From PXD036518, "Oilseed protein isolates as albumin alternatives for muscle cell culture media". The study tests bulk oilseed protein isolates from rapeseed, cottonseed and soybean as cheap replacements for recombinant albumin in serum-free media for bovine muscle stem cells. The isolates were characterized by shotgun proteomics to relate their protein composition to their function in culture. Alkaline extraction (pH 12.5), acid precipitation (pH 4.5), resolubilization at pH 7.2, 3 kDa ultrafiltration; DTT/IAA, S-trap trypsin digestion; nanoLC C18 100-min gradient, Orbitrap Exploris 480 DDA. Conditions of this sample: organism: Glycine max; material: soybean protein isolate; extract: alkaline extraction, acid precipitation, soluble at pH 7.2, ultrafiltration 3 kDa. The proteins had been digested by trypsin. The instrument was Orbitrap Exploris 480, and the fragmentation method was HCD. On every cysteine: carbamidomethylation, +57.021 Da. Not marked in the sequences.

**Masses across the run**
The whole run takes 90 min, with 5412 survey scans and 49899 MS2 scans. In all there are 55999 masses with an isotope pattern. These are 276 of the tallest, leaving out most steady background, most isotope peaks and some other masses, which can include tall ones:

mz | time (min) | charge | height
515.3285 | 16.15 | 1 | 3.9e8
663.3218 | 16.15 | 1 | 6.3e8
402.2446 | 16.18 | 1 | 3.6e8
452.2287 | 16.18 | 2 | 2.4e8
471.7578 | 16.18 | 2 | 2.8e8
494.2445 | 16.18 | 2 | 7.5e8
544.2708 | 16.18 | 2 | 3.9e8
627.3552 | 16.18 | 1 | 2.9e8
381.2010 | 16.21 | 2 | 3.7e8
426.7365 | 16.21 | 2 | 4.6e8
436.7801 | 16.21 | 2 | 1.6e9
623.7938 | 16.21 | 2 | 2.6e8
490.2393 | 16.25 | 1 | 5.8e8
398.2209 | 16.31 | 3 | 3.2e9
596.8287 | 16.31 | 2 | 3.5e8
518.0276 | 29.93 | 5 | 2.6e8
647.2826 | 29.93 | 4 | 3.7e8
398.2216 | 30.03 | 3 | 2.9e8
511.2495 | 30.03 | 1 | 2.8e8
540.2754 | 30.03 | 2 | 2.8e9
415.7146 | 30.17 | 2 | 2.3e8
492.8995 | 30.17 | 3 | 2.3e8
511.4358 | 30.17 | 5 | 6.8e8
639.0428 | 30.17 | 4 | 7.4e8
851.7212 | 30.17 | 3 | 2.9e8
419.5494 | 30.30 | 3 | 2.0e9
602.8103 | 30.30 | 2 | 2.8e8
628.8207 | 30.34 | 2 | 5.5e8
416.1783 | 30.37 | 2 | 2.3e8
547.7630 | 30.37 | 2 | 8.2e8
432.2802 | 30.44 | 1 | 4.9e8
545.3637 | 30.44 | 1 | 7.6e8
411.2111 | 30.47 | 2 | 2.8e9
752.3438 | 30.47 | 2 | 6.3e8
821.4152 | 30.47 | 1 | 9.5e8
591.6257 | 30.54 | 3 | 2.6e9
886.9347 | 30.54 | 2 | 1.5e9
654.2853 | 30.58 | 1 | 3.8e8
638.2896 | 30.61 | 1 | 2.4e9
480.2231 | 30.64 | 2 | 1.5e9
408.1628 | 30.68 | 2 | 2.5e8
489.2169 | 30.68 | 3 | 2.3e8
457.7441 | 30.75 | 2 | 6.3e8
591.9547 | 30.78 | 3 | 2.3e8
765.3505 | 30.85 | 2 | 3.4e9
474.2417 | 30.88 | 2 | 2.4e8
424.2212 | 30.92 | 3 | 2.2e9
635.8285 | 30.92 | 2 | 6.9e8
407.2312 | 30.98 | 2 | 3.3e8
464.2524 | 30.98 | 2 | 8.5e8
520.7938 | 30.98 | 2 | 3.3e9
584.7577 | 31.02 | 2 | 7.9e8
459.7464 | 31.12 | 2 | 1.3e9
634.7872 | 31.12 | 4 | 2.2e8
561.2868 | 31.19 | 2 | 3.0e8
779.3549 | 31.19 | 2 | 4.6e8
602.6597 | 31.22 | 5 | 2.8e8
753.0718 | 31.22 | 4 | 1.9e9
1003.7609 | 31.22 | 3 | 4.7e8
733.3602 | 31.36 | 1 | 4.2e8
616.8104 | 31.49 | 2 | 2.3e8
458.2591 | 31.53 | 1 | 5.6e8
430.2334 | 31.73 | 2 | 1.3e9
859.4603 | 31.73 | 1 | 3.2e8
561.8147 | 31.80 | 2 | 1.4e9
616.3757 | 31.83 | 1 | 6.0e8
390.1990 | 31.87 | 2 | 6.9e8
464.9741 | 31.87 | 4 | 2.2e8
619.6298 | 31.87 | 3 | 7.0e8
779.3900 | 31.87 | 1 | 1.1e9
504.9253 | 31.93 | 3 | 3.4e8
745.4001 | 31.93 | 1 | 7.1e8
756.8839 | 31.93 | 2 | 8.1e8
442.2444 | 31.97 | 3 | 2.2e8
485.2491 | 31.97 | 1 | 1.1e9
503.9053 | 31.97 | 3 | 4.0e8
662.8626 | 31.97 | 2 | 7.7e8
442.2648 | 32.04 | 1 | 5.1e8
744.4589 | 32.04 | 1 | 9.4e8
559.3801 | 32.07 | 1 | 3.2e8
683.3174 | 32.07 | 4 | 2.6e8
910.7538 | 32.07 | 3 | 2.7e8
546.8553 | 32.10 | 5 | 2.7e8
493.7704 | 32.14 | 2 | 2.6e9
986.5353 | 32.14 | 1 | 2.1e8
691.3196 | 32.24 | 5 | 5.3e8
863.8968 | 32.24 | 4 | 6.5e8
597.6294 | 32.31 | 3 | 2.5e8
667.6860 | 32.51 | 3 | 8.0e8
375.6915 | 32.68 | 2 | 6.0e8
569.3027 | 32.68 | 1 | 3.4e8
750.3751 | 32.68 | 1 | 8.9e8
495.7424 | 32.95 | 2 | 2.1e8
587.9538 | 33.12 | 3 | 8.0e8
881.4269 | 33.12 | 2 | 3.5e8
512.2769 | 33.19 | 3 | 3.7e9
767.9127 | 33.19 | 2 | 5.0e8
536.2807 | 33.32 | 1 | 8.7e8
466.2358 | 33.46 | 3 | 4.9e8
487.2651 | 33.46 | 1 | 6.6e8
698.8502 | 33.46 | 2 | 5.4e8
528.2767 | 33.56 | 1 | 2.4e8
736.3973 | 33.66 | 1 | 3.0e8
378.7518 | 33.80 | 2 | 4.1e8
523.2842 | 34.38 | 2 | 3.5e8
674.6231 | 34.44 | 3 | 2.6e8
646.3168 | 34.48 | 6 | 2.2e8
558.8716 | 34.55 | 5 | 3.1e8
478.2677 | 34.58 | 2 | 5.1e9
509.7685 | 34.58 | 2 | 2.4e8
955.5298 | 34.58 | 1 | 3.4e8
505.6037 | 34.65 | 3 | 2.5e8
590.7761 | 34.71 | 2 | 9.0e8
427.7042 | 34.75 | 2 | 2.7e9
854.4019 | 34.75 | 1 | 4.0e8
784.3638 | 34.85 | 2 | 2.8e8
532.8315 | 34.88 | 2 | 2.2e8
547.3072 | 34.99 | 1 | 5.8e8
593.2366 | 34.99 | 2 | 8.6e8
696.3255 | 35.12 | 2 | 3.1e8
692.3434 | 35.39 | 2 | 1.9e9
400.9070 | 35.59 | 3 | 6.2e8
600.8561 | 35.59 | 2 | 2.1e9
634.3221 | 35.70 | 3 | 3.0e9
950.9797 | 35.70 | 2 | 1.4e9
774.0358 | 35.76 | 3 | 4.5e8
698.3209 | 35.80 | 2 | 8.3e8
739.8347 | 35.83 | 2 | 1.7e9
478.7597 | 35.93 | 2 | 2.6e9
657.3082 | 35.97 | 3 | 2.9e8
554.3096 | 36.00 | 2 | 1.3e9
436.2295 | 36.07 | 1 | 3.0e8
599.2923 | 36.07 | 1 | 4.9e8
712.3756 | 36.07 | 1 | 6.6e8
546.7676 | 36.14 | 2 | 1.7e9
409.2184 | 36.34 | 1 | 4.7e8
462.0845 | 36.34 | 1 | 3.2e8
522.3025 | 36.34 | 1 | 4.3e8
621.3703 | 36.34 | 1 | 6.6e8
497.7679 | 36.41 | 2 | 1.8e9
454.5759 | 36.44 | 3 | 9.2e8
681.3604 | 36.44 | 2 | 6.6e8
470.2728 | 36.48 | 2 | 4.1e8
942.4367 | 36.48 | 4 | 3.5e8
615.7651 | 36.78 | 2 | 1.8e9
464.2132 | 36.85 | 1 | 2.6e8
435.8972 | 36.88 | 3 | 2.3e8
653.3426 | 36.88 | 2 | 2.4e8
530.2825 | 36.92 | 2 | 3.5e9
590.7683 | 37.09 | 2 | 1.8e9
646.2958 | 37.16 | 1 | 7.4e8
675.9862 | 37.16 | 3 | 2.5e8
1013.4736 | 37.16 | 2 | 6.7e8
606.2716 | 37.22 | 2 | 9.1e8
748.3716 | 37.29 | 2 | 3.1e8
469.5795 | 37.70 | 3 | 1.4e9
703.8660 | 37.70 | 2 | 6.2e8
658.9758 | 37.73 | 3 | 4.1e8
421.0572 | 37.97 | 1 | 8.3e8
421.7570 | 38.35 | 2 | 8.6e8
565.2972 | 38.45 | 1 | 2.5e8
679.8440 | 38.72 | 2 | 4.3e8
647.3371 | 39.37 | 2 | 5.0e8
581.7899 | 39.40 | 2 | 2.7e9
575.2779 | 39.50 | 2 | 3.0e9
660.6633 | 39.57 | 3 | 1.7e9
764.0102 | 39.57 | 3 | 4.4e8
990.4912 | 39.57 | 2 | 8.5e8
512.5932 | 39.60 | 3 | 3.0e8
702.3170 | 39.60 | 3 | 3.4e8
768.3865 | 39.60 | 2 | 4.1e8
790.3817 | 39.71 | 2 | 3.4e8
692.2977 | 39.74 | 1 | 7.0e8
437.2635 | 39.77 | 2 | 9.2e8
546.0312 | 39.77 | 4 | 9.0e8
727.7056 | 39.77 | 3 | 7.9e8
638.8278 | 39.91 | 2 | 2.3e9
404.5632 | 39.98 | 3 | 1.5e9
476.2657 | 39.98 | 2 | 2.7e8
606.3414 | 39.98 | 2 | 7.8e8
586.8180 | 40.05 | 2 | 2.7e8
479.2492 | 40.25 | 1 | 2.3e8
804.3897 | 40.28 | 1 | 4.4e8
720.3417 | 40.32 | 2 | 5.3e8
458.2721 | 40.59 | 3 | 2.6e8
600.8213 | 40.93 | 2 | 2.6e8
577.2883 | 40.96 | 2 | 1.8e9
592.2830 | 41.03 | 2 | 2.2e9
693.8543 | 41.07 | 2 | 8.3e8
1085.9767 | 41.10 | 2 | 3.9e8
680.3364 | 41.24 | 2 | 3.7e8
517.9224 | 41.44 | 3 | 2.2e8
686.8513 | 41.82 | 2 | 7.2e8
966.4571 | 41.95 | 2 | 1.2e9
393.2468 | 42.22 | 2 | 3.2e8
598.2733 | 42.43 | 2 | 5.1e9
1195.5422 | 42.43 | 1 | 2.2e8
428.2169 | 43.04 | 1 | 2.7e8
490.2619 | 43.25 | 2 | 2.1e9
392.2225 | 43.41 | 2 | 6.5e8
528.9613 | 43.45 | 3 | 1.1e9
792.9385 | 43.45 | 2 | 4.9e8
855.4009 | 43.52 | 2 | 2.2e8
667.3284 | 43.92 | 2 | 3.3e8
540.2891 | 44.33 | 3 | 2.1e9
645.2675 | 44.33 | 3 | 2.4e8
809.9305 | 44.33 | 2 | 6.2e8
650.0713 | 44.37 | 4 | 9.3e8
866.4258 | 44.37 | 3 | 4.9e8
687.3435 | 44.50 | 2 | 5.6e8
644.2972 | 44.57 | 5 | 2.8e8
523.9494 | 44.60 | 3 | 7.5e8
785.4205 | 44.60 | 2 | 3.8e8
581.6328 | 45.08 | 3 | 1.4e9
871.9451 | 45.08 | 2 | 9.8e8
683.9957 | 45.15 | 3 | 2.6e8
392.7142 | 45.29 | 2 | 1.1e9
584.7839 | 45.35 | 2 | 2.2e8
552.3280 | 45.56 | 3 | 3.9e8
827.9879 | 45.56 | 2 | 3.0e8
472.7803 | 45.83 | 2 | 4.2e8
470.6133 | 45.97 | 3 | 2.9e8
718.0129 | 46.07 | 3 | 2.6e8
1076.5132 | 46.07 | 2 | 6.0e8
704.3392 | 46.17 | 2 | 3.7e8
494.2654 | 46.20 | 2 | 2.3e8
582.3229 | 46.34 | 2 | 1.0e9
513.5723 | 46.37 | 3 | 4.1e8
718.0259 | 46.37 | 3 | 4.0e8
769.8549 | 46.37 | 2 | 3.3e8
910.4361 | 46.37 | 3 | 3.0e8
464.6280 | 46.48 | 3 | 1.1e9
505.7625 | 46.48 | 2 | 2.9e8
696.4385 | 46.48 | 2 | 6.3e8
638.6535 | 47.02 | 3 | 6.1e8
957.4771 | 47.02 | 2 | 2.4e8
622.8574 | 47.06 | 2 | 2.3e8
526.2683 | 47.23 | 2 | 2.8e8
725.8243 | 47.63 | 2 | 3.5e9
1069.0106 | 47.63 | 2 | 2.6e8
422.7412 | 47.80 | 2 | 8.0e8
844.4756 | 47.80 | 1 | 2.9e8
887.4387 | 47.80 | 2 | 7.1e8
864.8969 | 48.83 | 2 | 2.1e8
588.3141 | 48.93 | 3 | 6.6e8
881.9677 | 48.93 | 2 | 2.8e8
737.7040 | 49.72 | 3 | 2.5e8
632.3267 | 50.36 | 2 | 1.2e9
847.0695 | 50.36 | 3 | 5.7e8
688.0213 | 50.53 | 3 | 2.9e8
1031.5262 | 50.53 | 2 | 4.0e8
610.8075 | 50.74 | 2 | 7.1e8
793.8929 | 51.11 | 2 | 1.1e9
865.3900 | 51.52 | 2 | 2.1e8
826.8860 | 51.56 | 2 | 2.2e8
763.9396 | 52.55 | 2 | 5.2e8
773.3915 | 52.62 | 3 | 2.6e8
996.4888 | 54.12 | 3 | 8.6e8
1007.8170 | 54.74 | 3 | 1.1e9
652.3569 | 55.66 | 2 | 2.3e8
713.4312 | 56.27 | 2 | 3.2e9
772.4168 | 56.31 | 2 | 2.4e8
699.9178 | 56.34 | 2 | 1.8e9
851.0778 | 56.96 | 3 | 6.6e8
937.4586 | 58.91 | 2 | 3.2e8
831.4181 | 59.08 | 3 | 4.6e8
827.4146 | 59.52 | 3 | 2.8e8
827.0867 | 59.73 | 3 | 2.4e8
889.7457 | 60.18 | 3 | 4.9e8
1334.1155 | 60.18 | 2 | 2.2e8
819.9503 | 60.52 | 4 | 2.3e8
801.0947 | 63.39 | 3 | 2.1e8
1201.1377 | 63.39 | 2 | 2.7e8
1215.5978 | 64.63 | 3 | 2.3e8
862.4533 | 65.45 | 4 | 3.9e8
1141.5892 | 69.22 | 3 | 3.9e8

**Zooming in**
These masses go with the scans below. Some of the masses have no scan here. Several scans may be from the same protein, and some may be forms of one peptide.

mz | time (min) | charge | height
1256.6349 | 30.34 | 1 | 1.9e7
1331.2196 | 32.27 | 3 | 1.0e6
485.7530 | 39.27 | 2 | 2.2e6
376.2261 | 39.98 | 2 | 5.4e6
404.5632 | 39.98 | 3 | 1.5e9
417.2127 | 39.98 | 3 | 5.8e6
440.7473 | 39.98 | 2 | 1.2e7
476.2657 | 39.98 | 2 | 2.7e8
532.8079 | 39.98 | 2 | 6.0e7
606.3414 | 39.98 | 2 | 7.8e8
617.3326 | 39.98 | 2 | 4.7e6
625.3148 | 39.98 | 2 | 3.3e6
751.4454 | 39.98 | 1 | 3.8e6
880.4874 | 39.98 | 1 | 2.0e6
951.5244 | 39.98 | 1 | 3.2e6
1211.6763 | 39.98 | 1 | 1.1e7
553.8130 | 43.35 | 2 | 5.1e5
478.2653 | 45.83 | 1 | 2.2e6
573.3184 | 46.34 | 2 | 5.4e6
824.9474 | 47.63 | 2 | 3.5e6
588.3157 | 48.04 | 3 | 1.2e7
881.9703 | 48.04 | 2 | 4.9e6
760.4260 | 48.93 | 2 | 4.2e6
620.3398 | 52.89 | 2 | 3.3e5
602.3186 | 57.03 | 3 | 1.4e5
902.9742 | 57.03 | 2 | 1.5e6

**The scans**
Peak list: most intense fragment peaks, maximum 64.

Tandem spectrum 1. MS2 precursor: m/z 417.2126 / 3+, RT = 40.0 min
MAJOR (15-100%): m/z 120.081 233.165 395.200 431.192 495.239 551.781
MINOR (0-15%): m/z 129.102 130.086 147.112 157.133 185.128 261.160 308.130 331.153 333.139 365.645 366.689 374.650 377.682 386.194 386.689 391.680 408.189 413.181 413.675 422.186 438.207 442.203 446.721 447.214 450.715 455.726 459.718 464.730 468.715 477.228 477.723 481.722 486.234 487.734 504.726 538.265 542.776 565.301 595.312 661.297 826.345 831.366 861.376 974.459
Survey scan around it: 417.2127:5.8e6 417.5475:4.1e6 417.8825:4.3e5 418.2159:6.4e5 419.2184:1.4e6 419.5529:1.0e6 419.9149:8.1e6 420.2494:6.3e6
Interpretation: no reliable match

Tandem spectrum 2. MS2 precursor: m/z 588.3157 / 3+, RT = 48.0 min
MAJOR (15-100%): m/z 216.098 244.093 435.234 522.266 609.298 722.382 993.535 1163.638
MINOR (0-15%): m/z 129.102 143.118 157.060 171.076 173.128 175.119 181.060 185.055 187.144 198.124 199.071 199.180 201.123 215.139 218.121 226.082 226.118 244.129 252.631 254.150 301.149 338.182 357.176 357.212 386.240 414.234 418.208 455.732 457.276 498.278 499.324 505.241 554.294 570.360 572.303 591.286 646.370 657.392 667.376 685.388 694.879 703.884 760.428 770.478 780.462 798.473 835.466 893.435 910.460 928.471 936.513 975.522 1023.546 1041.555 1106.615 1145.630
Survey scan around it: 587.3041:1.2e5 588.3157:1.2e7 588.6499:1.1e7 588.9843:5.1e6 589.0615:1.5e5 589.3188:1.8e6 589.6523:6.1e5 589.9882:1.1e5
Interpretation: NELDKGIGTIISSPYR
Confidence in the match: near certain
From: Trypsin inhibitor A (KTI3, P01070)
Marked peaks: y5 at 609.298 | y6 at 722.382 | y4 at 522.266 | b2 at 244.093 | a2 at 216.098 | y9 at 993.535 | y3 at 435.234 | y11 at 1163.638 | y3-NH3 at 418.208 | DK internal at 244.129 | y7 at 835.466 | y1 at 175.119 | b9 at 928.471 | b2-H2O at 226.082 | b9-H2O at 910.460 | b10 at 1041.555 | y13++ at 703.884 | b3 at 357.176 | y14++ at 760.428 | y12++ at 646.370 | y3++ at 218.121 | y10 at 1106.615 | y8 at 936.513 | LDK internal at 357.212 | b10-H2O at 1023.546 | y5-H2O at 591.286 | b9-H2O++ at 455.732 | IS internal at 201.123 | y13-H2O++ at 694.879 | y4-NH3 at 505.241 | LDKG internal at 414.234 | TI-CO internal at 187.144 | y4-H2O++ at 252.631 | IS-CO internal at 173.128 | y9-H2O at 975.522 | DKG internal at 301.149 | y11-H2O at 1145.630 | TI internal at 215.139 | y2 at 338.182

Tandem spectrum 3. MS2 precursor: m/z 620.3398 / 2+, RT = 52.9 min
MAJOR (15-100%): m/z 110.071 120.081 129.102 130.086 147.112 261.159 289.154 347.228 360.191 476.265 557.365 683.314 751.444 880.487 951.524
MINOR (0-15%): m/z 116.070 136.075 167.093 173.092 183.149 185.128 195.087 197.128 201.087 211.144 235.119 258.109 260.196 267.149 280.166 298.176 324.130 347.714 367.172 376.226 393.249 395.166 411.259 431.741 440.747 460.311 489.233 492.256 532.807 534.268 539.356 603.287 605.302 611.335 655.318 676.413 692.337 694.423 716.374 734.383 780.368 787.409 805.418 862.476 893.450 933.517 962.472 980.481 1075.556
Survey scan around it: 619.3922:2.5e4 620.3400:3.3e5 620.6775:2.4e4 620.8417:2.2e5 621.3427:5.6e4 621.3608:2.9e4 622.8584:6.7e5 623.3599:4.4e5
Interpretation: [Formyl]-FIAEGHPLSLK
Confidence in the match: very likely
From: Trypsin inhibitor A (KTI3, P01070)
Marked peaks: y5 at 557.365 | b2 at 289.154 | y9 at 951.524 | y8 at 880.487 | y7 at 751.444 | b3 at 360.191 | y1 at 147.112 | y9++ at 476.265 | immonium H at 110.071 | a2 at 261.159 | y3 at 347.228 | y1-H2O at 129.102 | immonium F at 120.081 | b6 at 683.314 | y1-NH3 at 130.086 | a6 at 655.318 | y6 at 694.423 | y8-H2O at 862.476 | b9-H2O at 962.472 | AEGH internal at 395.166 | y5-H2O at 539.356 | PLS internal at 298.176 | AE internal at 201.087 | y8-H2O++ at 431.741 | y7++ at 376.226 | y2 at 260.196 | y8++ at 440.747 | y9-H2O at 933.517 | EGH internal at 324.130 | b4 at 489.233 | GH-CO internal at 167.093 | y6-H2O at 676.413 | b8 at 893.450 | b9 at 980.481 | prec-H2O++ at 611.335 | GH internal at 195.087 | y10++ at 532.807 | AEG internal at 258.109 | y6++ at 347.714 | y4 at 460.311 | AE-CO internal at 173.092 | IA internal at 185.128 | b10-H2O at 1075.556 | PLS-H2O internal at 280.166 | PL-CO internal at 183.149 | PLSL internal at 411.259 | b7 at 780.368 | HP internal at 235.119 | PL internal at 211.144

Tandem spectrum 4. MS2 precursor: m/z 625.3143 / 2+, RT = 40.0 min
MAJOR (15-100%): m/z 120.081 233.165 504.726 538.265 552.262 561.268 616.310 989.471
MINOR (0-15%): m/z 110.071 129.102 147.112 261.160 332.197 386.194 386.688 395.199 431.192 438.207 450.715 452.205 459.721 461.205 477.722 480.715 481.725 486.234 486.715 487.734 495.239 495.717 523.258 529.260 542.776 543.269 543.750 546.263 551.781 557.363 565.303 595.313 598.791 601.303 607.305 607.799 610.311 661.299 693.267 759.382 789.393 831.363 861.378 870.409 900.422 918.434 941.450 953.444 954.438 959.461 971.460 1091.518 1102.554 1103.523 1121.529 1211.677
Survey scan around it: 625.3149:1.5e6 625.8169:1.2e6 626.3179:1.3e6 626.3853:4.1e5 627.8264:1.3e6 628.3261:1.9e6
Interpretation: no peptide assigned

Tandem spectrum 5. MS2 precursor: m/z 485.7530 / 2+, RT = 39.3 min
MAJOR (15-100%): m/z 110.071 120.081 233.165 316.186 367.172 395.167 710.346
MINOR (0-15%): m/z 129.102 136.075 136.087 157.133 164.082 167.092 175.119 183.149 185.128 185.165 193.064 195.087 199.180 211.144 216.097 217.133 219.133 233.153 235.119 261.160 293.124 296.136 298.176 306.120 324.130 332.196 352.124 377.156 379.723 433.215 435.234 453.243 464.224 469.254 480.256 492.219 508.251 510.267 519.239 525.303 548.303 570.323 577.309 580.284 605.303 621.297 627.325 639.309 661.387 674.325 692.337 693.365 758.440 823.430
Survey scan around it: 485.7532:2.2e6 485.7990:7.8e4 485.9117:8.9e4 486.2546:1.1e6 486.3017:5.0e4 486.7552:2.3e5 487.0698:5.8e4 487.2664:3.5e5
Interpretation: FIAEGHPLS
Confidence in the match: near certain
From: Trypsin inhibitor A (KTI3, P01070)
Marked peaks: immonium F at 120.081 | a2 at 233.165 | AEGH internal at 395.167 | y7 at 710.346 | y3 at 316.186 | immonium H at 110.071 | b2 at 261.160 | PL internal at 211.144 | GH-CO internal at 167.092 | PL-CO internal at 183.149 | y5 at 510.267 | EGH internal at 324.130 | y6 at 639.309 | y8 at 823.430 | GH internal at 195.087 | y4-H2O at 435.234 | y3-H2O at 298.176 | HP internal at 235.119 | y4 at 453.243 | IA-CO internal at 157.133 | EGH-H2O internal at 306.120 | y7-H2O at 692.337 | y6-H2O at 621.297 | IA internal at 185.128 | y2 at 219.133 | b3 at 332.196

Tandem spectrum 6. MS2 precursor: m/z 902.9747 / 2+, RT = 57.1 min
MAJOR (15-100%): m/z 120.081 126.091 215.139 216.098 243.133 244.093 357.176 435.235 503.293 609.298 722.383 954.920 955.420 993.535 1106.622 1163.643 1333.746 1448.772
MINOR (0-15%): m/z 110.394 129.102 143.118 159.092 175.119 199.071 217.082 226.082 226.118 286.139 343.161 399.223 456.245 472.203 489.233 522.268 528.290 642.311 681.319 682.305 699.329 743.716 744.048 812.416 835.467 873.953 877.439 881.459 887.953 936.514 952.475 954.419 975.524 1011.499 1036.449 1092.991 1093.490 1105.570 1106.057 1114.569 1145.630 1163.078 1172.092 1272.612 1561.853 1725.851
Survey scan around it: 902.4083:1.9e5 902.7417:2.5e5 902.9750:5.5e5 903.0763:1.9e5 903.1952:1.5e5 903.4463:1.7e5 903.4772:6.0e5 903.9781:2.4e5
Relative to scan 2, the neutral mass is about 42.01 Da heavier. Shared peaks include that scan's y4, y5, y6, y7, y8, y9, y10 and y11.
Interpretation: NELDK[Acetyl]GIGTIISSPYR
Confidence in the match: very likely
From: Trypsin inhibitor A (KTI3, P01070)
Marked peaks: y9 at 993.535 | y11 at 1163.643 | b2 at 244.093 | y13 at 1448.772 | y5 at 609.298 | immonium K(ac)-NH3 at 126.091 | y6 at 722.383 | y12 at 1333.746 | y10 at 1106.622 | TI internal at 215.139 | b3 at 357.176 | y3 at 435.235 | EL internal at 243.133 | a2 at 216.098 | y8 at 936.514 | y7 at 835.467 | y1 at 175.119 | y4 at 522.268 | b4 at 472.203 | b6 at 699.329 | y14 at 1561.853 | b2-H2O at 226.082 | DK[Acetyl]G internal at 343.161 | DK[Acetyl] internal at 286.139 | LDK[Acetyl] internal at 399.223 | immonium K(ac) at 143.118 | b7 at 812.416 | LDK[Acetyl]G internal at 456.245 | b6-NH3 at 682.305 | b5 at 642.311 | y9-H2O at 975.524 | y11-H2O at 1145.630 | b9-H2O at 952.475 | b6-H2O at 681.319

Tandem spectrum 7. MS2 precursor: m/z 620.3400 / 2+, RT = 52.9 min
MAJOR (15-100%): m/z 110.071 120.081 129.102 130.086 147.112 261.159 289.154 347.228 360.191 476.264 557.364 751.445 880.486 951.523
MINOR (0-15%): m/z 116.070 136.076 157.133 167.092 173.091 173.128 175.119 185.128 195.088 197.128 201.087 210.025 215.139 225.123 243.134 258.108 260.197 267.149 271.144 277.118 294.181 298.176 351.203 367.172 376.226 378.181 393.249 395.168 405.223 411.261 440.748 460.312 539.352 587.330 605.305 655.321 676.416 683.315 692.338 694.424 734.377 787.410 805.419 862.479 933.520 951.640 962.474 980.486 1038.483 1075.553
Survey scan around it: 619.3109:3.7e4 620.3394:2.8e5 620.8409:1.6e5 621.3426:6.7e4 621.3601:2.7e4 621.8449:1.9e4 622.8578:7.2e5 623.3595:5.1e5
Same precursor as scan 3 and at about the same time. Shared peaks include scan 3's y5, y6, y7, y7++, y8, y8++, y9 and y9++.
Interpretation: [Formyl]-FIAEGHPLSLK
Confidence in the match: likely
From: Trypsin inhibitor A (KTI3, P01070), if the peptide is right
Marked peaks: y5 at 557.364 | y9 at 951.523 | b2 at 289.154 | y7 at 751.445 | y8 at 880.486 | immonium F at 120.081 | y1-H2O at 129.102 | b3 at 360.191 | y1 at 147.112 | y9++ at 476.264 | immonium H at 110.071 | y3 at 347.228 | a2 at 261.159 | y1-NH3 at 130.086 | b6 at 683.315 | b9-H2O at 962.474 | a6 at 655.321 | AE internal at 201.087 | y6 at 694.424 | y8-H2O at 862.479 | PLS internal at 298.176 | GH-CO internal at 167.092 | AEGH internal at 395.168 | IA internal at 185.128 | y2 at 260.197 | y6-H2O at 676.416 | PLSL internal at 411.261 | y9-H2O at 933.520 | AE-CO internal at 173.091 | y8++ at 440.748 | y5-H2O at 539.352 | IA-CO internal at 157.133 | AEG internal at 258.108 | GH internal at 195.088 | b10-H2O at 1075.553 | GHPL internal at 405.223 | b9 at 980.486 | y4 at 460.312 | b2-H2O at 271.144 | y7++ at 376.226

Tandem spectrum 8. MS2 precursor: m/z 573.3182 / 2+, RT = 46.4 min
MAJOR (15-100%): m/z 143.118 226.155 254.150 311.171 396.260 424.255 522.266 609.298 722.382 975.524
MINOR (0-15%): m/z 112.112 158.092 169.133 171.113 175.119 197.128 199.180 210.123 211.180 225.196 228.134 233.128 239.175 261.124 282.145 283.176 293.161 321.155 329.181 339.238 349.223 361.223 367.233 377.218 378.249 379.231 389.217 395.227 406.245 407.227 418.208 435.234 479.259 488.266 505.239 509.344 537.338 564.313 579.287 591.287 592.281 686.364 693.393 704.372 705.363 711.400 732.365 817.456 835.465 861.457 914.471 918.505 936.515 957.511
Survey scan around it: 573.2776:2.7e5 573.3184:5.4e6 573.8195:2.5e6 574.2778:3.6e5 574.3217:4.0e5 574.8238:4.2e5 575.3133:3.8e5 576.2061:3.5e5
Against scan 2, this peptide measures about 617.30 Da lighter. Shared peaks include that scan's y1, y3, y4, y5, y6 and y7. Moved by the same mass: scan 2's b9 to 311.171 (b4 here), b10 to 424.255 (b5 here).
Interpretation: GIGT[Dehydrated]IISSPYR
Confidence in the match: very likely
From: Trypsin inhibitor A (KTI3, P01070)
Marked peaks: y6 at 722.382 | y5 at 609.298 | a2 at 143.118 | y9 at 975.524 | IGT[Dehydrated] internal at 254.150 | a5 at 396.260 | y4 at 522.266 | b5 at 424.255 | b4 at 311.171 | y1 at 175.119 | y9++ at 488.266 | y7 at 835.465 | y3-NH3 at 418.208 | y3 at 435.234 | prec-H2O++ at 564.313 | a4 at 283.176 | b2 at 171.113 | y6-H2O at 704.372 | b6 at 537.338 | y1-NH3 at 158.092 | IGT[Dehydrated]I internal at 367.233 | y5-H2O at 591.287 | a6 at 509.344 | T[Dehydrated]I internal at 197.128 | T[Dehydrated]I-CO internal at 169.133 | b3 at 228.134 | y8 at 918.505 | b8-H2O at 693.393 | b8 at 711.400 | y7-H2O at 817.456 | b5-H2O at 406.245 | b4-H2O at 293.161 | y9-H2O at 957.511 | y4-NH3 at 505.239 | b3-H2O at 210.123 | y2-NH3 at 321.155 | y9-H2O++ at 479.259 | PY internal at 261.124 | PY-CO internal at 233.128

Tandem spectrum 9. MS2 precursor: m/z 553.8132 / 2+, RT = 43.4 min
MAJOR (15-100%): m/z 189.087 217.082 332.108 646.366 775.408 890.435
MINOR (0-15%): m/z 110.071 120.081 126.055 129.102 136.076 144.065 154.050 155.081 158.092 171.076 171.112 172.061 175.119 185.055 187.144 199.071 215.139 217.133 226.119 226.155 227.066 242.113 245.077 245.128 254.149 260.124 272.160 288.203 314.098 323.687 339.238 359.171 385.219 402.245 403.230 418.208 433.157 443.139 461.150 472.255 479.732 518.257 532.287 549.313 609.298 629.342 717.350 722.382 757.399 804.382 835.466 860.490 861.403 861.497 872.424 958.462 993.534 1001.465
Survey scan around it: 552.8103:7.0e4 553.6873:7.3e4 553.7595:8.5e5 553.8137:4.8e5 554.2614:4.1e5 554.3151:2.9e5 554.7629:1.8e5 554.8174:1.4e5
Compared with scan 2, the neutral mass is about 656.31 Da lighter. Shared peaks include that scan's y1, y5, y6, y7 and y9. Shifted by that mass: scan 2's b9 to 272.160 (b3 here).
Interpretation: IGTIISSPYR
Confidence in the match: very likely
From: Trypsin inhibitor A (KTI3, P01070)
Marked peaks: y1 at 175.119 | y6 at 722.382 | y5 at 609.298 | y9 at 993.534 | immonium Y at 136.076 | b3-H2O at 254.149 | b3 at 272.160 | y7 at 835.466 | b2 at 171.112 | y1-NH3 at 158.092 | y3-NH3 at 418.208

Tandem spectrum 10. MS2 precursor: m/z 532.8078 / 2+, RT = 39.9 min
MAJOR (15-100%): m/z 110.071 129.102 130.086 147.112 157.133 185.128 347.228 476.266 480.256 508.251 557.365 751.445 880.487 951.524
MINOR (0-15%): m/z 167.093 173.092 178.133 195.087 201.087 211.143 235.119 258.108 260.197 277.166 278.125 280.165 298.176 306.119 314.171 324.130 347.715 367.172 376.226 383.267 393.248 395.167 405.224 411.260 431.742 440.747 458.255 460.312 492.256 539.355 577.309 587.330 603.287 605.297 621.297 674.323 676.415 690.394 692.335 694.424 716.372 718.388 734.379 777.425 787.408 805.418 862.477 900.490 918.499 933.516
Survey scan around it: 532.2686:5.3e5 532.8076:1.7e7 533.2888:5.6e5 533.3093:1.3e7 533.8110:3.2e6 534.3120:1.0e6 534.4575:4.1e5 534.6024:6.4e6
Relative to scan 3, the neutral mass is about 175.06 Da lighter. Shared peaks include that scan's y6, y6++, y7, y7++, y8, y8++, y9 and y9++. Moved by the same mass: that scan's b3 to 185.128 (b2 here), b4 to 314.171 (b3 here), b6 to 508.251 (b5 here), b8 to 718.388 (b7 here), b9 to 805.418 (b8 here).
Interpretation: IAEGHPLSLK
Confidence in the match: near certain
From: Trypsin inhibitor A (KTI3, P01070)
Marked peaks: y5 at 557.365 | a2 at 157.133 | y9 at 951.524 | y8 at 880.487 | y9++ at 476.266 | b2 at 185.128 | y7 at 751.445 | y1 at 147.112 | y1-H2O at 129.102 | y1-NH3 at 130.086 | a5 at 480.256 | immonium H at 110.071 | b5 at 508.251 | y3 at 347.228 | y8++ at 440.747 | y8-H2O++ at 431.742 | AEGH internal at 395.167 | y8-H2O at 862.477 | b8 at 805.418 | b8-H2O at 787.408 | y7++ at 376.226 | GH internal at 195.087 | EGH internal at 324.130 | y6 at 694.424 | PLS internal at 298.176 | AE internal at 201.087 | y6++ at 347.715 | y2 at 260.197 | y5-H2O at 539.355 | y6-H2O at 676.415 | GH-CO internal at 167.093 | y4 at 460.312 | PLSL internal at 411.260 | EGH-H2O internal at 306.119 | b9-H2O at 900.490 | PL internal at 211.143 | AE-CO internal at 173.092 | a8 at 777.425 | b9 at 918.499 | AEG internal at 258.108 | y9-H2O at 933.516 | b7 at 718.388 | b3 at 314.171 | GHPL internal at 405.224 | HP internal at 235.119 | PLS-H2O internal at 280.165 | a7 at 690.394

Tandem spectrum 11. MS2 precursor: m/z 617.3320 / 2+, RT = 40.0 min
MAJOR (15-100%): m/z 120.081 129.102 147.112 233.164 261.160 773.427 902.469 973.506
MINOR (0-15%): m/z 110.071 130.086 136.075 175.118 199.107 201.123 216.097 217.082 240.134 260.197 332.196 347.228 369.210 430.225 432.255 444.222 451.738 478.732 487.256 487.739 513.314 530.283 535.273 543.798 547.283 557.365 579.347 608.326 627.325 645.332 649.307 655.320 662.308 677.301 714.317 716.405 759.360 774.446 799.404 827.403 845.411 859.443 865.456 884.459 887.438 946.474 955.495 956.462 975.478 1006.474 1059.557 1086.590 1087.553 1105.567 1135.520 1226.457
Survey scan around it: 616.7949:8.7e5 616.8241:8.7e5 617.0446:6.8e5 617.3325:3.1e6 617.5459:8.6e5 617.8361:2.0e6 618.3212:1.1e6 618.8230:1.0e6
Interpretation: no reliable match

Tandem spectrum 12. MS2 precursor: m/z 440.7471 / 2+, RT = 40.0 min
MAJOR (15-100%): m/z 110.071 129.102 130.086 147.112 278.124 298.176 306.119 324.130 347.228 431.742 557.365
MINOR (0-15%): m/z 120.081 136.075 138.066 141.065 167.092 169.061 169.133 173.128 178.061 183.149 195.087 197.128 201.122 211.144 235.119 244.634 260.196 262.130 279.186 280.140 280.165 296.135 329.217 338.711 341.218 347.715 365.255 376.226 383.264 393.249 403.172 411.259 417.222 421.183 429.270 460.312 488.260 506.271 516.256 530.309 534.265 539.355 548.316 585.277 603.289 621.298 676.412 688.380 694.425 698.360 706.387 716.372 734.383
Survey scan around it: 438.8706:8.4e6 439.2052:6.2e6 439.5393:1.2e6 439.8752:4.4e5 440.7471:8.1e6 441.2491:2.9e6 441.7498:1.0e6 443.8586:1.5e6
Compared with scan 10, the neutral mass is about 184.12 Da lighter. The two peak together, so the shorter may have broken off the longer in the ion source. Shared peaks include that scan's y1, y2, y3, y4, y5, y6, y6++ and y7++. Moved by the same mass: scan 10's b5 to 324.130 (b3 here), b7 to 534.265 (b5 here), b8 to 621.298 (b6 here), b9 to 734.383 (b7 here).
Interpretation: EGHPLSLK
Confidence in the match: near certain
From: Trypsin inhibitor A (KTI3, P01070)
Marked peaks: immonium H at 110.071 | y5 at 557.365 | y1 at 147.112 | b3 at 324.130 | y1-NH3 at 130.086 | b3-H2O at 306.119 | y1-H2O at 129.102 | y3 at 347.228 | prec-H2O++ at 431.742 | PLS internal at 298.176 | b6-H2O at 603.289 | y6++ at 347.715 | GH internal at 195.087 | y2 at 260.196 | PLS-H2O internal at 280.165 | PL internal at 211.144 | b6 at 621.298 | y4 at 460.312 | PLSL internal at 411.259 | PL-CO internal at 183.149 | b5-H2O at 516.256 | y5-H2O at 539.355 | y7++ at 376.226 | b7-H2O at 716.372 | b5 at 534.265 | GH-CO internal at 167.092 | a3 at 296.135 | HP internal at 235.119 | b7 at 734.383 | b4-H2O at 403.172 | LS-CO internal at 173.128 | b2-H2O at 169.061 | b4 at 421.183 | y6 at 694.425 | a7 at 706.387 | a5 at 506.271 | LS internal at 201.122 | y6-H2O at 676.412 | y5++ at 279.186 | y6-H2O++ at 338.711 | y3-H2O at 329.217

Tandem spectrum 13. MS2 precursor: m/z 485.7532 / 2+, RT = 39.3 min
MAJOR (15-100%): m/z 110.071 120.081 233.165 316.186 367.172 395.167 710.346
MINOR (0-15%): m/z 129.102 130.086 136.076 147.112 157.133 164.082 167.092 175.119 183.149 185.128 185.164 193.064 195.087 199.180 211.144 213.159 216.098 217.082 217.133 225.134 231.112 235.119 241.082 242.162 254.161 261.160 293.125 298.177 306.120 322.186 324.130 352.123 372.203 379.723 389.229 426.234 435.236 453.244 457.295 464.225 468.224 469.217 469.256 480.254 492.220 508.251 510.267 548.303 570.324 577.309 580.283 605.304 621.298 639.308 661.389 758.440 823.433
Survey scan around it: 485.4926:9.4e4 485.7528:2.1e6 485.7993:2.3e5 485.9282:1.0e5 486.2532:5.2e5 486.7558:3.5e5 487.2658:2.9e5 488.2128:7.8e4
The same precursor as scan 5 and at about the same time. The peaks in common include scan 5's b2, y3, y4, y5, y6, y7 and y8.
Interpretation: FIAEGHPLS
Confidence in the match: near certain
From: Trypsin inhibitor A (KTI3, P01070)
Marked peaks: immonium F at 120.081 | a2 at 233.165 | AEGH internal at 395.167 | y7 at 710.346 | y3 at 316.186 | immonium H at 110.071 | b2 at 261.160 | PL-CO internal at 183.149 | PL internal at 211.144 | GH-CO internal at 167.092 | EGH internal at 324.130 | y5 at 510.267 | y6 at 639.308 | GH internal at 195.087 | y8 at 823.433 | y4-H2O at 435.236 | IA internal at 185.128 | IA-CO internal at 157.133 | y4 at 453.244 | y3-H2O at 298.177 | HP internal at 235.119 | EGH-H2O internal at 306.120 | y6-H2O at 621.298

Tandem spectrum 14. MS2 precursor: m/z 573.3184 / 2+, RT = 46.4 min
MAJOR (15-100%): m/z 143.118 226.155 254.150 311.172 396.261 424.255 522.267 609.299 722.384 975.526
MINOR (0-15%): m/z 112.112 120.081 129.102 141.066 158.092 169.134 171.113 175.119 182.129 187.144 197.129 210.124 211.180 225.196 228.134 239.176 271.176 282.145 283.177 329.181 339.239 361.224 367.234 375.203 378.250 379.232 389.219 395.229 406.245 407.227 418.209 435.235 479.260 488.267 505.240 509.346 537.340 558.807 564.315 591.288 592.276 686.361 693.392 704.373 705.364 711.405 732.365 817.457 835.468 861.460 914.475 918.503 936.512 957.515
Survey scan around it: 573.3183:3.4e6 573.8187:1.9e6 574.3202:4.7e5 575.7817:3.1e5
Same precursor as scan 8 and at about the same time. The peaks in common include scan 8's y3, y4, y5, y6, y7, y8, y9 and y9++.
Interpretation: GIGT[Dehydrated]IISSPYR
Confidence in the match: very likely
From: Trypsin inhibitor A (KTI3, P01070)
Marked peaks: y6 at 722.384 | y5 at 609.299 | a2 at 143.118 | y9 at 975.526 | IGT[Dehydrated] internal at 254.150 | a5 at 396.261 | b5 at 424.255 | y4 at 522.267 | b4 at 311.172 | y1 at 175.119 | y9++ at 488.267 | y7 at 835.468 | y3 at 435.235 | y3-NH3 at 418.209 | prec-H2O++ at 564.315 | a4 at 283.177 | b2 at 171.113 | y6-H2O at 704.373 | b6 at 537.340 | y1-NH3 at 158.092 | y5-H2O at 591.288 | T[Dehydrated]I internal at 197.129 | IGT[Dehydrated]I internal at 367.234 | a6 at 509.346 | b3 at 228.134 | T[Dehydrated]I-CO internal at 169.134 | y8 at 918.503 | b3-H2O at 210.124 | y9-H2O at 957.515 | b8-H2O at 693.392 | b8 at 711.405 | y4-NH3 at 505.240 | b5-H2O at 406.245 | y6-NH3 at 705.364 | y7-H2O at 817.457 | y9-H2O++ at 479.260 | y5-NH3 at 592.276 | GT[Dehydrated] internal at 141.066

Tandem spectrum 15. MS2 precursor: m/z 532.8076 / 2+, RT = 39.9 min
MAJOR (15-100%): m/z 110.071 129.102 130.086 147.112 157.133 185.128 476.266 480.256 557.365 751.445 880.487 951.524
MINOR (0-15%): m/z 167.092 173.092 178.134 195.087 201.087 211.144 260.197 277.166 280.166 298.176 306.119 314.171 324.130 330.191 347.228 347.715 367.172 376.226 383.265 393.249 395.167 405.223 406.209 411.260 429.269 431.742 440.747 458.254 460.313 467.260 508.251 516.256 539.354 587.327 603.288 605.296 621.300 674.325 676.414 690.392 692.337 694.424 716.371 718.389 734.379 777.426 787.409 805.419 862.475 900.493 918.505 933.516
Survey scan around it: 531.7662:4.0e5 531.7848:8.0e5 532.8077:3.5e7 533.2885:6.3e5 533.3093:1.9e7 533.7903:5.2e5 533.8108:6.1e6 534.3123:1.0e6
The same precursor as scan 10 and at about the same time. Recurring here: that scan's y6, y6++, y7, y7++, y8, y8++, y9 and y9++.
Interpretation: IAEGHPLSLK
Confidence in the match: near certain
From: Trypsin inhibitor A (KTI3, P01070)
Marked peaks: y5 at 557.365 | y9 at 951.524 | a2 at 157.133 | y8 at 880.487 | y9++ at 476.266 | b2 at 185.128 | y7 at 751.445 | y1 at 147.112 | y1-NH3 at 130.086 | a5 at 480.256 | y1-H2O at 129.102 | immonium H at 110.071 | AEGH internal at 395.167 | b5 at 508.251 | b8 at 805.419 | y8-H2O++ at 431.742 | y3 at 347.228 | y8++ at 440.747 | b8-H2O at 787.409 | y8-H2O at 862.475 | y7++ at 376.226 | y6 at 694.424 | EGH internal at 324.130 | GH internal at 195.087 | AE internal at 201.087 | GH-CO internal at 167.092 | y5-H2O at 539.354 | PLS internal at 298.176 | y4 at 460.313 | y2 at 260.197 | AE-CO internal at 173.092 | y6-H2O at 676.414 | EGH-H2O internal at 306.119 | y6++ at 347.715 | PLSL internal at 411.260 | PL internal at 211.144 | b9-H2O at 900.493 | b7 at 718.389 | a8 at 777.426 | y9-H2O at 933.516 | b3 at 314.171 | b9 at 918.505 | PLS-H2O internal at 280.166 | a7 at 690.392 | y9-H2O++ at 467.260 | GHPL internal at 405.223

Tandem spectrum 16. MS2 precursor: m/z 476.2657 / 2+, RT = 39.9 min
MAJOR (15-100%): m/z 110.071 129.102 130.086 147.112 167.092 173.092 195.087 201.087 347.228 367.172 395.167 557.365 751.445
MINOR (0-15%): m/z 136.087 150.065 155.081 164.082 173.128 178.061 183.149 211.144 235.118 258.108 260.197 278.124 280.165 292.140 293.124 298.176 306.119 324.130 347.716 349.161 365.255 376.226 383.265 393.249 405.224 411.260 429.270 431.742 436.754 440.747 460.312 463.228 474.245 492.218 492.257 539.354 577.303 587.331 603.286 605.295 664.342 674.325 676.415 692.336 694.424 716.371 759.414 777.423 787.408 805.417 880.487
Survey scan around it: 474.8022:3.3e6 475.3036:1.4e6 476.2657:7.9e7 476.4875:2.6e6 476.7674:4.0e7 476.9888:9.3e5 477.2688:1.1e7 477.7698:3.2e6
Relative to scan 12, the neutral mass is about 71.04 Da heavier. The two peak together, so the shorter may have broken off the longer in the ion source. The peaks in common include scan 12's y1, y2, y3, y4, y5, y6, y6++ and y7++. Moved by the same mass: scan 12's b3 to 395.167 (b4 here), b4 to 492.218 (b5 here), b6 to 692.336 (b7 here), b7 to 805.417 (b8 here).
Interpretation: AEGHPLSLK
Confidence in the match: near certain
From: Trypsin inhibitor A (KTI3, P01070)
Marked peaks: y5 at 557.365 | y1 at 147.112 | immonium H at 110.071 | a2 at 173.092 | a4 at 367.172 | y1-NH3 at 130.086 | y1-H2O at 129.102 | y7 at 751.445 | GH-CO internal at 167.092 | b4 at 395.167 | GH internal at 195.087 | y3 at 347.228 | b2 at 201.087 | PLS internal at 298.176 | y7++ at 376.226 | b7-H2O at 674.325 | b7 at 692.336 | y6++ at 347.716 | y8-H2O++ at 431.742 | y2 at 260.197 | y8++ at 440.747 | PLSL internal at 411.260 | y4 at 460.312 | y5-H2O at 539.354 | EGH internal at 324.130 | PLS-H2O internal at 280.165 | PL internal at 211.144 | PL-CO internal at 183.149 | b8-H2O at 787.408 | GHPL internal at 405.224 | y8 at 880.487 | EGH-H2O internal at 306.119 | a8 at 777.423 | y6-H2O at 676.415 | b8 at 805.417 | a7 at 664.342 | y6 at 694.424 | b5 at 492.218 | HP internal at 235.118 | b3 at 258.108 | GHP internal at 292.140

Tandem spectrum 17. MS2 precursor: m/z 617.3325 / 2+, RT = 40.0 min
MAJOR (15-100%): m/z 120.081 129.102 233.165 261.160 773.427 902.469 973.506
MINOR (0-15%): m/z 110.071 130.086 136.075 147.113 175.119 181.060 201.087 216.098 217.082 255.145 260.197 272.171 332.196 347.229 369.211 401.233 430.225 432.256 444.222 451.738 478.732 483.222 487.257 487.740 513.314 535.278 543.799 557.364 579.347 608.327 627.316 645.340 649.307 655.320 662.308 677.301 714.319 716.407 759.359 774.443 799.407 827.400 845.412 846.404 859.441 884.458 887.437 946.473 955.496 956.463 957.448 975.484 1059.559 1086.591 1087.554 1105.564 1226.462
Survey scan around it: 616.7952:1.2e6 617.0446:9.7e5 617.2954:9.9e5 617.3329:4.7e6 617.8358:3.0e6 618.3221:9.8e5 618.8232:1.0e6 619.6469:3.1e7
Against scan 3, this peptide measures about 6.01 Da lighter. The peaks in common include that scan's y1, y2, y3 and y5. Shifted by that mass: scan 3's b4 to 483.222, b6 to 677.301, b8 to 887.437.
Interpretation: FIAEGHPLSLK, carrying a sodium ion in place of a proton (+21.982 Da) at an undetermined site
Confidence in the match: very likely
From: Trypsin inhibitor A (KTI3, P01070)
Marked peaks: y9 at 973.506 | a2 at 233.165 | immonium F at 120.081 | b2 at 261.160 | y8 at 902.469 | y1-H2O at 129.102 | y10++ at 543.799 | y1 at 147.113 | y9++ at 487.257 | b6 at 677.301 | a10 at 1059.559 | y1-NH3 at 130.086 | b10 at 1087.554 | y10 at 1086.591 | y9-H2O at 955.496 | b9-H2O++ at 478.732 | b9++ at 487.740 | b3 at 332.196 | y5 at 557.364 | b9-H2O at 956.463 | prec-H2O++ at 608.327 | y3 at 347.229 | immonium H at 110.071 | a8 at 859.441 | y2 at 260.197 | b8 at 887.437 | y8-H2O at 884.458 | b8++ at 444.222 | y8++ at 451.738 | b10-H2O++ at 535.278 | a6 at 649.307 | b4 at 483.222

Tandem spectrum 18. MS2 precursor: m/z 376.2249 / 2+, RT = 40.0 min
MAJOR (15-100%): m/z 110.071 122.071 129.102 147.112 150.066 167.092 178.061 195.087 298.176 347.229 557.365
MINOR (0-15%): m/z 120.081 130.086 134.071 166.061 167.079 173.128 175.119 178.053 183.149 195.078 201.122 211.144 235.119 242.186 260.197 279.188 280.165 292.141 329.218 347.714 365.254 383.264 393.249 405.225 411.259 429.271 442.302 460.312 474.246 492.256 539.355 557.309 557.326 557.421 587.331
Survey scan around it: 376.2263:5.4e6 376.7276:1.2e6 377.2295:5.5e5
Relative to scan 12, this peptide measures about 129.04 Da lighter. The two peak together, so the shorter may have broken off the longer in the ion source. Recurring here: that scan's y1, y2, y3, y4, y5, y5++ and y6++. Moved by the same mass: scan 12's b3 to 195.087 (b2 here), b4 to 292.141 (b3 here), b5 to 405.225 (b4 here), b6 to 492.256 (b5 here).
Interpretation: GHPLSLK
Confidence in the match: near certain
From: Trypsin inhibitor A (KTI3, P01070)
Marked peaks: b2 at 195.087 | a2 at 167.092 | y5 at 557.365 | PLS internal at 298.176 | y3 at 347.229 | y1 at 147.112 | y1-H2O at 129.102 | immonium H at 110.071 | PL internal at 211.144 | y1-NH3 at 130.086 | PLS-H2O internal at 280.165 | PL-CO internal at 183.149 | y4 at 460.312 | y2 at 260.197 | y5-H2O at 539.355 | LS internal at 201.122 | PLSL internal at 411.259 | LS-CO internal at 173.128 | b5-H2O at 474.246 | b5 at 492.256 | b3 at 292.141 | y3-H2O at 329.218 | y4-H2O at 442.302 | y2-H2O at 242.186 | y5++ at 279.188 | y6++ at 347.714 | b6-H2O at 587.331 | b4 at 405.225 | HP internal at 235.119

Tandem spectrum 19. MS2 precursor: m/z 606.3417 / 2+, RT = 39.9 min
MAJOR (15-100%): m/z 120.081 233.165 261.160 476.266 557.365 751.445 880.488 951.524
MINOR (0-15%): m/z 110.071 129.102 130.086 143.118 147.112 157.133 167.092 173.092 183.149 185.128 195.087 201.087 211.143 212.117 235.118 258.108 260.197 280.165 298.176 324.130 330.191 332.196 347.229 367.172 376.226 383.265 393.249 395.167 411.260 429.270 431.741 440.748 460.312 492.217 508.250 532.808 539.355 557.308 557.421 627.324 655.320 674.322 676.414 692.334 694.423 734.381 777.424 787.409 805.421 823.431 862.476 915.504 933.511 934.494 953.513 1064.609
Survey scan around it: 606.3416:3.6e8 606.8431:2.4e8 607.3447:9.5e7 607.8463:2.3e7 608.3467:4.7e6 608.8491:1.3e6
Relative to scan 17, the neutral mass is about 21.98 Da lighter. Recurring here: that scan's b2, b3, y1, y2, y3 and y5. Shifted by that mass, divided by the ion's charge: that scan's b6 to 655.320, y8 to 880.488, y8++ to 440.748, y9 to 951.524, y9++ to 476.266.
Interpretation: FIAEGHPLSLK
Confidence in the match: near certain
From: Trypsin inhibitor A (KTI3, P01070)
Marked peaks: a2 at 233.165 | y9 at 951.524 | immonium F at 120.081 | y5 at 557.365 | b2 at 261.160 | y7 at 751.445 | y8 at 880.488 | y9++ at 476.266 | AEGH internal at 395.167 | y1 at 147.112 | y3 at 347.229 | y10++ at 532.808 | b3 at 332.196 | b6 at 655.320 | y6 at 694.423 | y1-H2O at 129.102 | y1-NH3 at 130.086 | a6 at 627.324 | y10 at 1064.609 | y8-H2O++ at 431.741 | y9-H2O at 933.511 | immonium H at 110.071 | y8-H2O at 862.476 | y2 at 260.197 | PLS internal at 298.176 | y5-H2O at 539.355 | y6-H2O at 676.414 | y7++ at 376.226 | GH internal at 195.087 | AE internal at 201.087 | PLSL internal at 411.260 | IA internal at 185.128 | IA-CO internal at 157.133 | AE-CO internal at 173.092 | y4 at 460.312 | AEG internal at 258.108 | y8++ at 440.748 | EGH internal at 324.130 | GH-CO internal at 167.092 | HP internal at 235.118 | PLS-H2O internal at 280.165 | PL internal at 211.143 | PL-CO internal at 183.149

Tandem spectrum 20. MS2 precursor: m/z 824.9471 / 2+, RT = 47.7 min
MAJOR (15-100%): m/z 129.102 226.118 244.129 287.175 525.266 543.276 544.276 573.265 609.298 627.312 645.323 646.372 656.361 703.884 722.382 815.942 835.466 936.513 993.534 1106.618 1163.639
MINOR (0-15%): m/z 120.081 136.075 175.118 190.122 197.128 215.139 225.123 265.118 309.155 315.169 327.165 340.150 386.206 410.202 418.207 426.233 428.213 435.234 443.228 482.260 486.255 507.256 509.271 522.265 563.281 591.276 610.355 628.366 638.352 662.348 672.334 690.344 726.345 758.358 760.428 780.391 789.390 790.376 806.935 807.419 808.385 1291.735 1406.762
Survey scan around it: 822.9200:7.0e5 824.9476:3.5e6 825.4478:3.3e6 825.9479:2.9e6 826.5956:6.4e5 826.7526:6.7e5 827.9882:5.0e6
Compared with scan 2, the neutral mass is about 114.05 Da lighter. The peaks in common include that scan's y7, y8, y9, y10, y11, y12++, y13++ and y14++.
Interpretation: ELDKGIGTIISSPYR
Confidence in the match: near certain
From: Trypsin inhibitor A (KTI3, P01070)
Marked peaks: y9 at 993.534 | y11 at 1163.639 | prec-H2O++ at 815.942 | y10 at 1106.618 | y5 at 609.298 | DK internal at 244.129 | y12++ at 646.372 | y6 at 722.382 | y7 at 835.466 | b5 at 543.276 | y13++ at 703.884 | b5-H2O at 525.266 | y8 at 936.513 | b6 at 656.361 | a2 at 215.139 | y3 at 435.234 | y13 at 1406.762 | y1 at 175.118 | a6 at 628.366 | y12 at 1291.735 | b6-H2O at 638.352 | b2-H2O at 225.123 | immonium Y at 136.075 | y4 at 522.265 | b3-H2O at 340.150 | b4 at 486.255 | y3-NH3 at 418.207 | y14++ at 760.428

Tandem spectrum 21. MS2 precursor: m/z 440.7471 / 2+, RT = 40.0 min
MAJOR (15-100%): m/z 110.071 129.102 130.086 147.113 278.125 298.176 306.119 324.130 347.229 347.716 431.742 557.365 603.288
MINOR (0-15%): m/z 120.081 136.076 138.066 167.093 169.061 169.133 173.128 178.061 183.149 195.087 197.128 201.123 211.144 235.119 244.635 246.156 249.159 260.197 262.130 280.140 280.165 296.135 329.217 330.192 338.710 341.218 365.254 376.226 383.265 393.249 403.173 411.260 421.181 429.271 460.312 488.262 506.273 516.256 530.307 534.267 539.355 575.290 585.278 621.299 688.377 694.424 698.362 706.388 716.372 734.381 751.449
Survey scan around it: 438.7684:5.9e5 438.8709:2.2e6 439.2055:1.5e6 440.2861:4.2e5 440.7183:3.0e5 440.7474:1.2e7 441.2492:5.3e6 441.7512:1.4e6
Same precursor as scan 12 and at about the same time. The peaks in common include that scan's y1, y2, y3, y4, y5, y6, y6++ and y7++.
Interpretation: EGHPLSLK
Confidence in the match: near certain
From: Trypsin inhibitor A (KTI3, P01070)
Marked peaks: immonium H at 110.071 | y5 at 557.365 | y1 at 147.113 | b3 at 324.130 | b3-H2O at 306.119 | y1-H2O at 129.102 | y1-NH3 at 130.086 | y3 at 347.229 | prec-H2O++ at 431.742 | PLS internal at 298.176 | b6-H2O at 603.288 | y6++ at 347.716 | GH internal at 195.087 | y2 at 260.197 | PLS-H2O internal at 280.165 | PL internal at 211.144 | b6 at 621.299 | y4 at 460.312 | b5-H2O at 516.256 | PL-CO internal at 183.149 | PLSL internal at 411.260 | y7++ at 376.226 | y5-H2O at 539.355 | b7-H2O at 716.372 | GH-CO internal at 167.093 | a3 at 296.135 | HP internal at 235.119 | b5 at 534.267 | b2-H2O at 169.061 | y6-H2O++ at 338.710 | b7 at 734.381 | b4 at 421.181 | LS-CO internal at 173.128 | LS internal at 201.123 | y6 at 694.424 | a7 at 706.388 | y7 at 751.449 | b4-H2O at 403.173 | y3-H2O at 329.217 | a5 at 506.273

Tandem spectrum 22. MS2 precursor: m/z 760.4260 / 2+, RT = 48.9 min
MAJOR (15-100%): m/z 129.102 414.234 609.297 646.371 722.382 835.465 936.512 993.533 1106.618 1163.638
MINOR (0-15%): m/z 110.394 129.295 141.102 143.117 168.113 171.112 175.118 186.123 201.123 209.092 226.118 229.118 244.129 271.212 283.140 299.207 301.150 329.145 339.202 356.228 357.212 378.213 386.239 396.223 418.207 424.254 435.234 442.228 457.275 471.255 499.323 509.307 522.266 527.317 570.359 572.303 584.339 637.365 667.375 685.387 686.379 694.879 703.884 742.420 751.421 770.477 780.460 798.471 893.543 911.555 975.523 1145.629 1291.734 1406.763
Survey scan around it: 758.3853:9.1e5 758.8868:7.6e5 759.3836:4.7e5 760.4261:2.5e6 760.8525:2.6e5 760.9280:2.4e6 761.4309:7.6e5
Against scan 20, this peptide measures about 129.04 Da lighter. Shared peaks include scan 20's y8, y9, y10, y11, y12, y12++, y13 and y13++. Moved by the same mass: that scan's b4 to 357.212 (b3 here), b5 to 414.234 (b4 here), b6 to 527.317 (b5 here).
Interpretation: LDKGIGTIISSPYR
Confidence in the match: near certain
From: Trypsin inhibitor A (KTI3, P01070)
Marked peaks: y9 at 993.533 | y11 at 1163.638 | y12++ at 646.371 | y6 at 722.382 | b4 at 414.234 | y10 at 1106.618 | y5 at 609.297 | y8 at 936.512 | y7 at 835.465 | b5 at 527.317 | DK internal at 244.129 | a5 at 499.323 | prec-H2O++ at 751.421 | b4-H2O at 396.223 | y13++ at 703.884 | y3 at 435.234 | b3 at 357.212 | y4 at 522.266 | y9-H2O at 975.523 | y1 at 175.118 | y3-NH3 at 418.207 | y12-H2O++ at 637.365 | b7 at 685.387 | y11-H2O at 1145.629 | y12 at 1291.734 | b3-H2O at 339.202 | b8 at 798.471 | DKG internal at 301.150 | b6 at 584.339 | KGI internal at 299.207 | b2 at 229.118 | b8-H2O at 780.460 | b7-H2O at 667.375 | a4 at 386.239 | a2 at 201.123 | b9 at 911.555 | y13-H2O++ at 694.879 | KGIG internal at 356.228 | a8 at 770.477 | b5-H2O at 509.307 | y13 at 1406.763 | GI-CO internal at 143.117 | KG internal at 186.123 | b9-H2O at 893.543 | GI internal at 171.112

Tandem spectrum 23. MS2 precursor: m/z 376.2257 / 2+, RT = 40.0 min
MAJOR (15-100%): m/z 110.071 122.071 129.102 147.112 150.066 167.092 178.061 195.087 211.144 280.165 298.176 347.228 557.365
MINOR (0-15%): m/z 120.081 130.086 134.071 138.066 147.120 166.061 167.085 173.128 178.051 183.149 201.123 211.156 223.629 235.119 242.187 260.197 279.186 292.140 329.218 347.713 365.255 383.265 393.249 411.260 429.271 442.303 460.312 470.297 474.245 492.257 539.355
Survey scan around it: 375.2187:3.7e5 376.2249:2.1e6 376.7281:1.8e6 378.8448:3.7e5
Same precursor as scan 18 and at about the same time. Shared peaks include that scan's b5, y1, y2, y3, y4, y5, y5++ and y6++.
Interpretation: GHPLSLK
Confidence in the match: near certain
From: Trypsin inhibitor A (KTI3, P01070)
Marked peaks: b2 at 195.087 | a2 at 167.092 | y5 at 557.365 | PLS internal at 298.176 | y3 at 347.228 | y1 at 147.112 | y1-H2O at 129.102 | PLS-H2O internal at 280.165 | PL internal at 211.144 | immonium H at 110.071 | y1-NH3 at 130.086 | PL-CO internal at 183.149 | y4 at 460.312 | y2 at 260.197 | PLSL internal at 411.260 | LS-CO internal at 173.128 | y5-H2O at 539.355 | LS internal at 201.123 | b5-H2O at 474.245 | b5 at 492.257 | y3-H2O at 329.218 | y2-H2O at 242.187 | b3 at 292.140 | y4-H2O at 442.303 | HP internal at 235.119 | y6++ at 347.713 | y5++ at 279.186

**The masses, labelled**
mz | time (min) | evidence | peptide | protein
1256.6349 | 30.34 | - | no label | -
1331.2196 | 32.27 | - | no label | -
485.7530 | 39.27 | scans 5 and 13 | FIAEGHPLS | KTI3
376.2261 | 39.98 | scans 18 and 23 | GHPLSLK | KTI3
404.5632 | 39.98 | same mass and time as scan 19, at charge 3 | FIAEGHPLSLK | KTI3
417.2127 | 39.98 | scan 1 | no label | -
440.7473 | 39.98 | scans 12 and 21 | EGHPLSLK | KTI3
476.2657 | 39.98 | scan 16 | AEGHPLSLK | KTI3
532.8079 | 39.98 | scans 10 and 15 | IAEGHPLSLK | KTI3
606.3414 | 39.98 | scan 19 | FIAEGHPLSLK | KTI3
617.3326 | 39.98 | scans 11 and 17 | FIAEGHPLSLK plus a sodium ion in place of a proton (+21.982 Da), site not determined | KTI3
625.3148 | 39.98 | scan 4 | no label | -
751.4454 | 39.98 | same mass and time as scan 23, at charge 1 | GHPLSLK | KTI3
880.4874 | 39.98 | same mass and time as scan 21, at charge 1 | EGHPLSLK | KTI3
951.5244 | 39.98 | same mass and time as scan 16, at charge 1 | AEGHPLSLK | KTI3
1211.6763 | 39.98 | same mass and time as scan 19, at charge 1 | FIAEGHPLSLK | KTI3
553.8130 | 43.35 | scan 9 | IGTIISSPYR | KTI3
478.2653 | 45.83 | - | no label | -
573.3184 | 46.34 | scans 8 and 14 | GIGT[Dehydrated]IISSPYR | KTI3
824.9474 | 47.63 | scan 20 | ELDKGIGTIISSPYR | KTI3
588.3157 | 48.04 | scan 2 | NELDKGIGTIISSPYR | KTI3
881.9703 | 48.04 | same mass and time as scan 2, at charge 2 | NELDKGIGTIISSPYR | KTI3
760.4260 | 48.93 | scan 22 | LDKGIGTIISSPYR | KTI3
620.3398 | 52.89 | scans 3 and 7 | [Formyl]-FIAEGHPLSLK | KTI3
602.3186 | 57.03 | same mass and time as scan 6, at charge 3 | NELDK[Acetyl]GIGTIISSPYR | KTI3
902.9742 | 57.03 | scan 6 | NELDK[Acetyl]GIGTIISSPYR | KTI3

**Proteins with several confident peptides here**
- Scans 2, 3, 5, 6, 8, 9, 10, 12, 13, 14, 15, 16, 17, 18, 19, 20, 21, 22 and 23: 11 peptides of Trypsin inhibitor A (KTI3, P01070). These scans cover residues 72-87 and 90-100 of its 216 residues. Scan 7 may belong here too.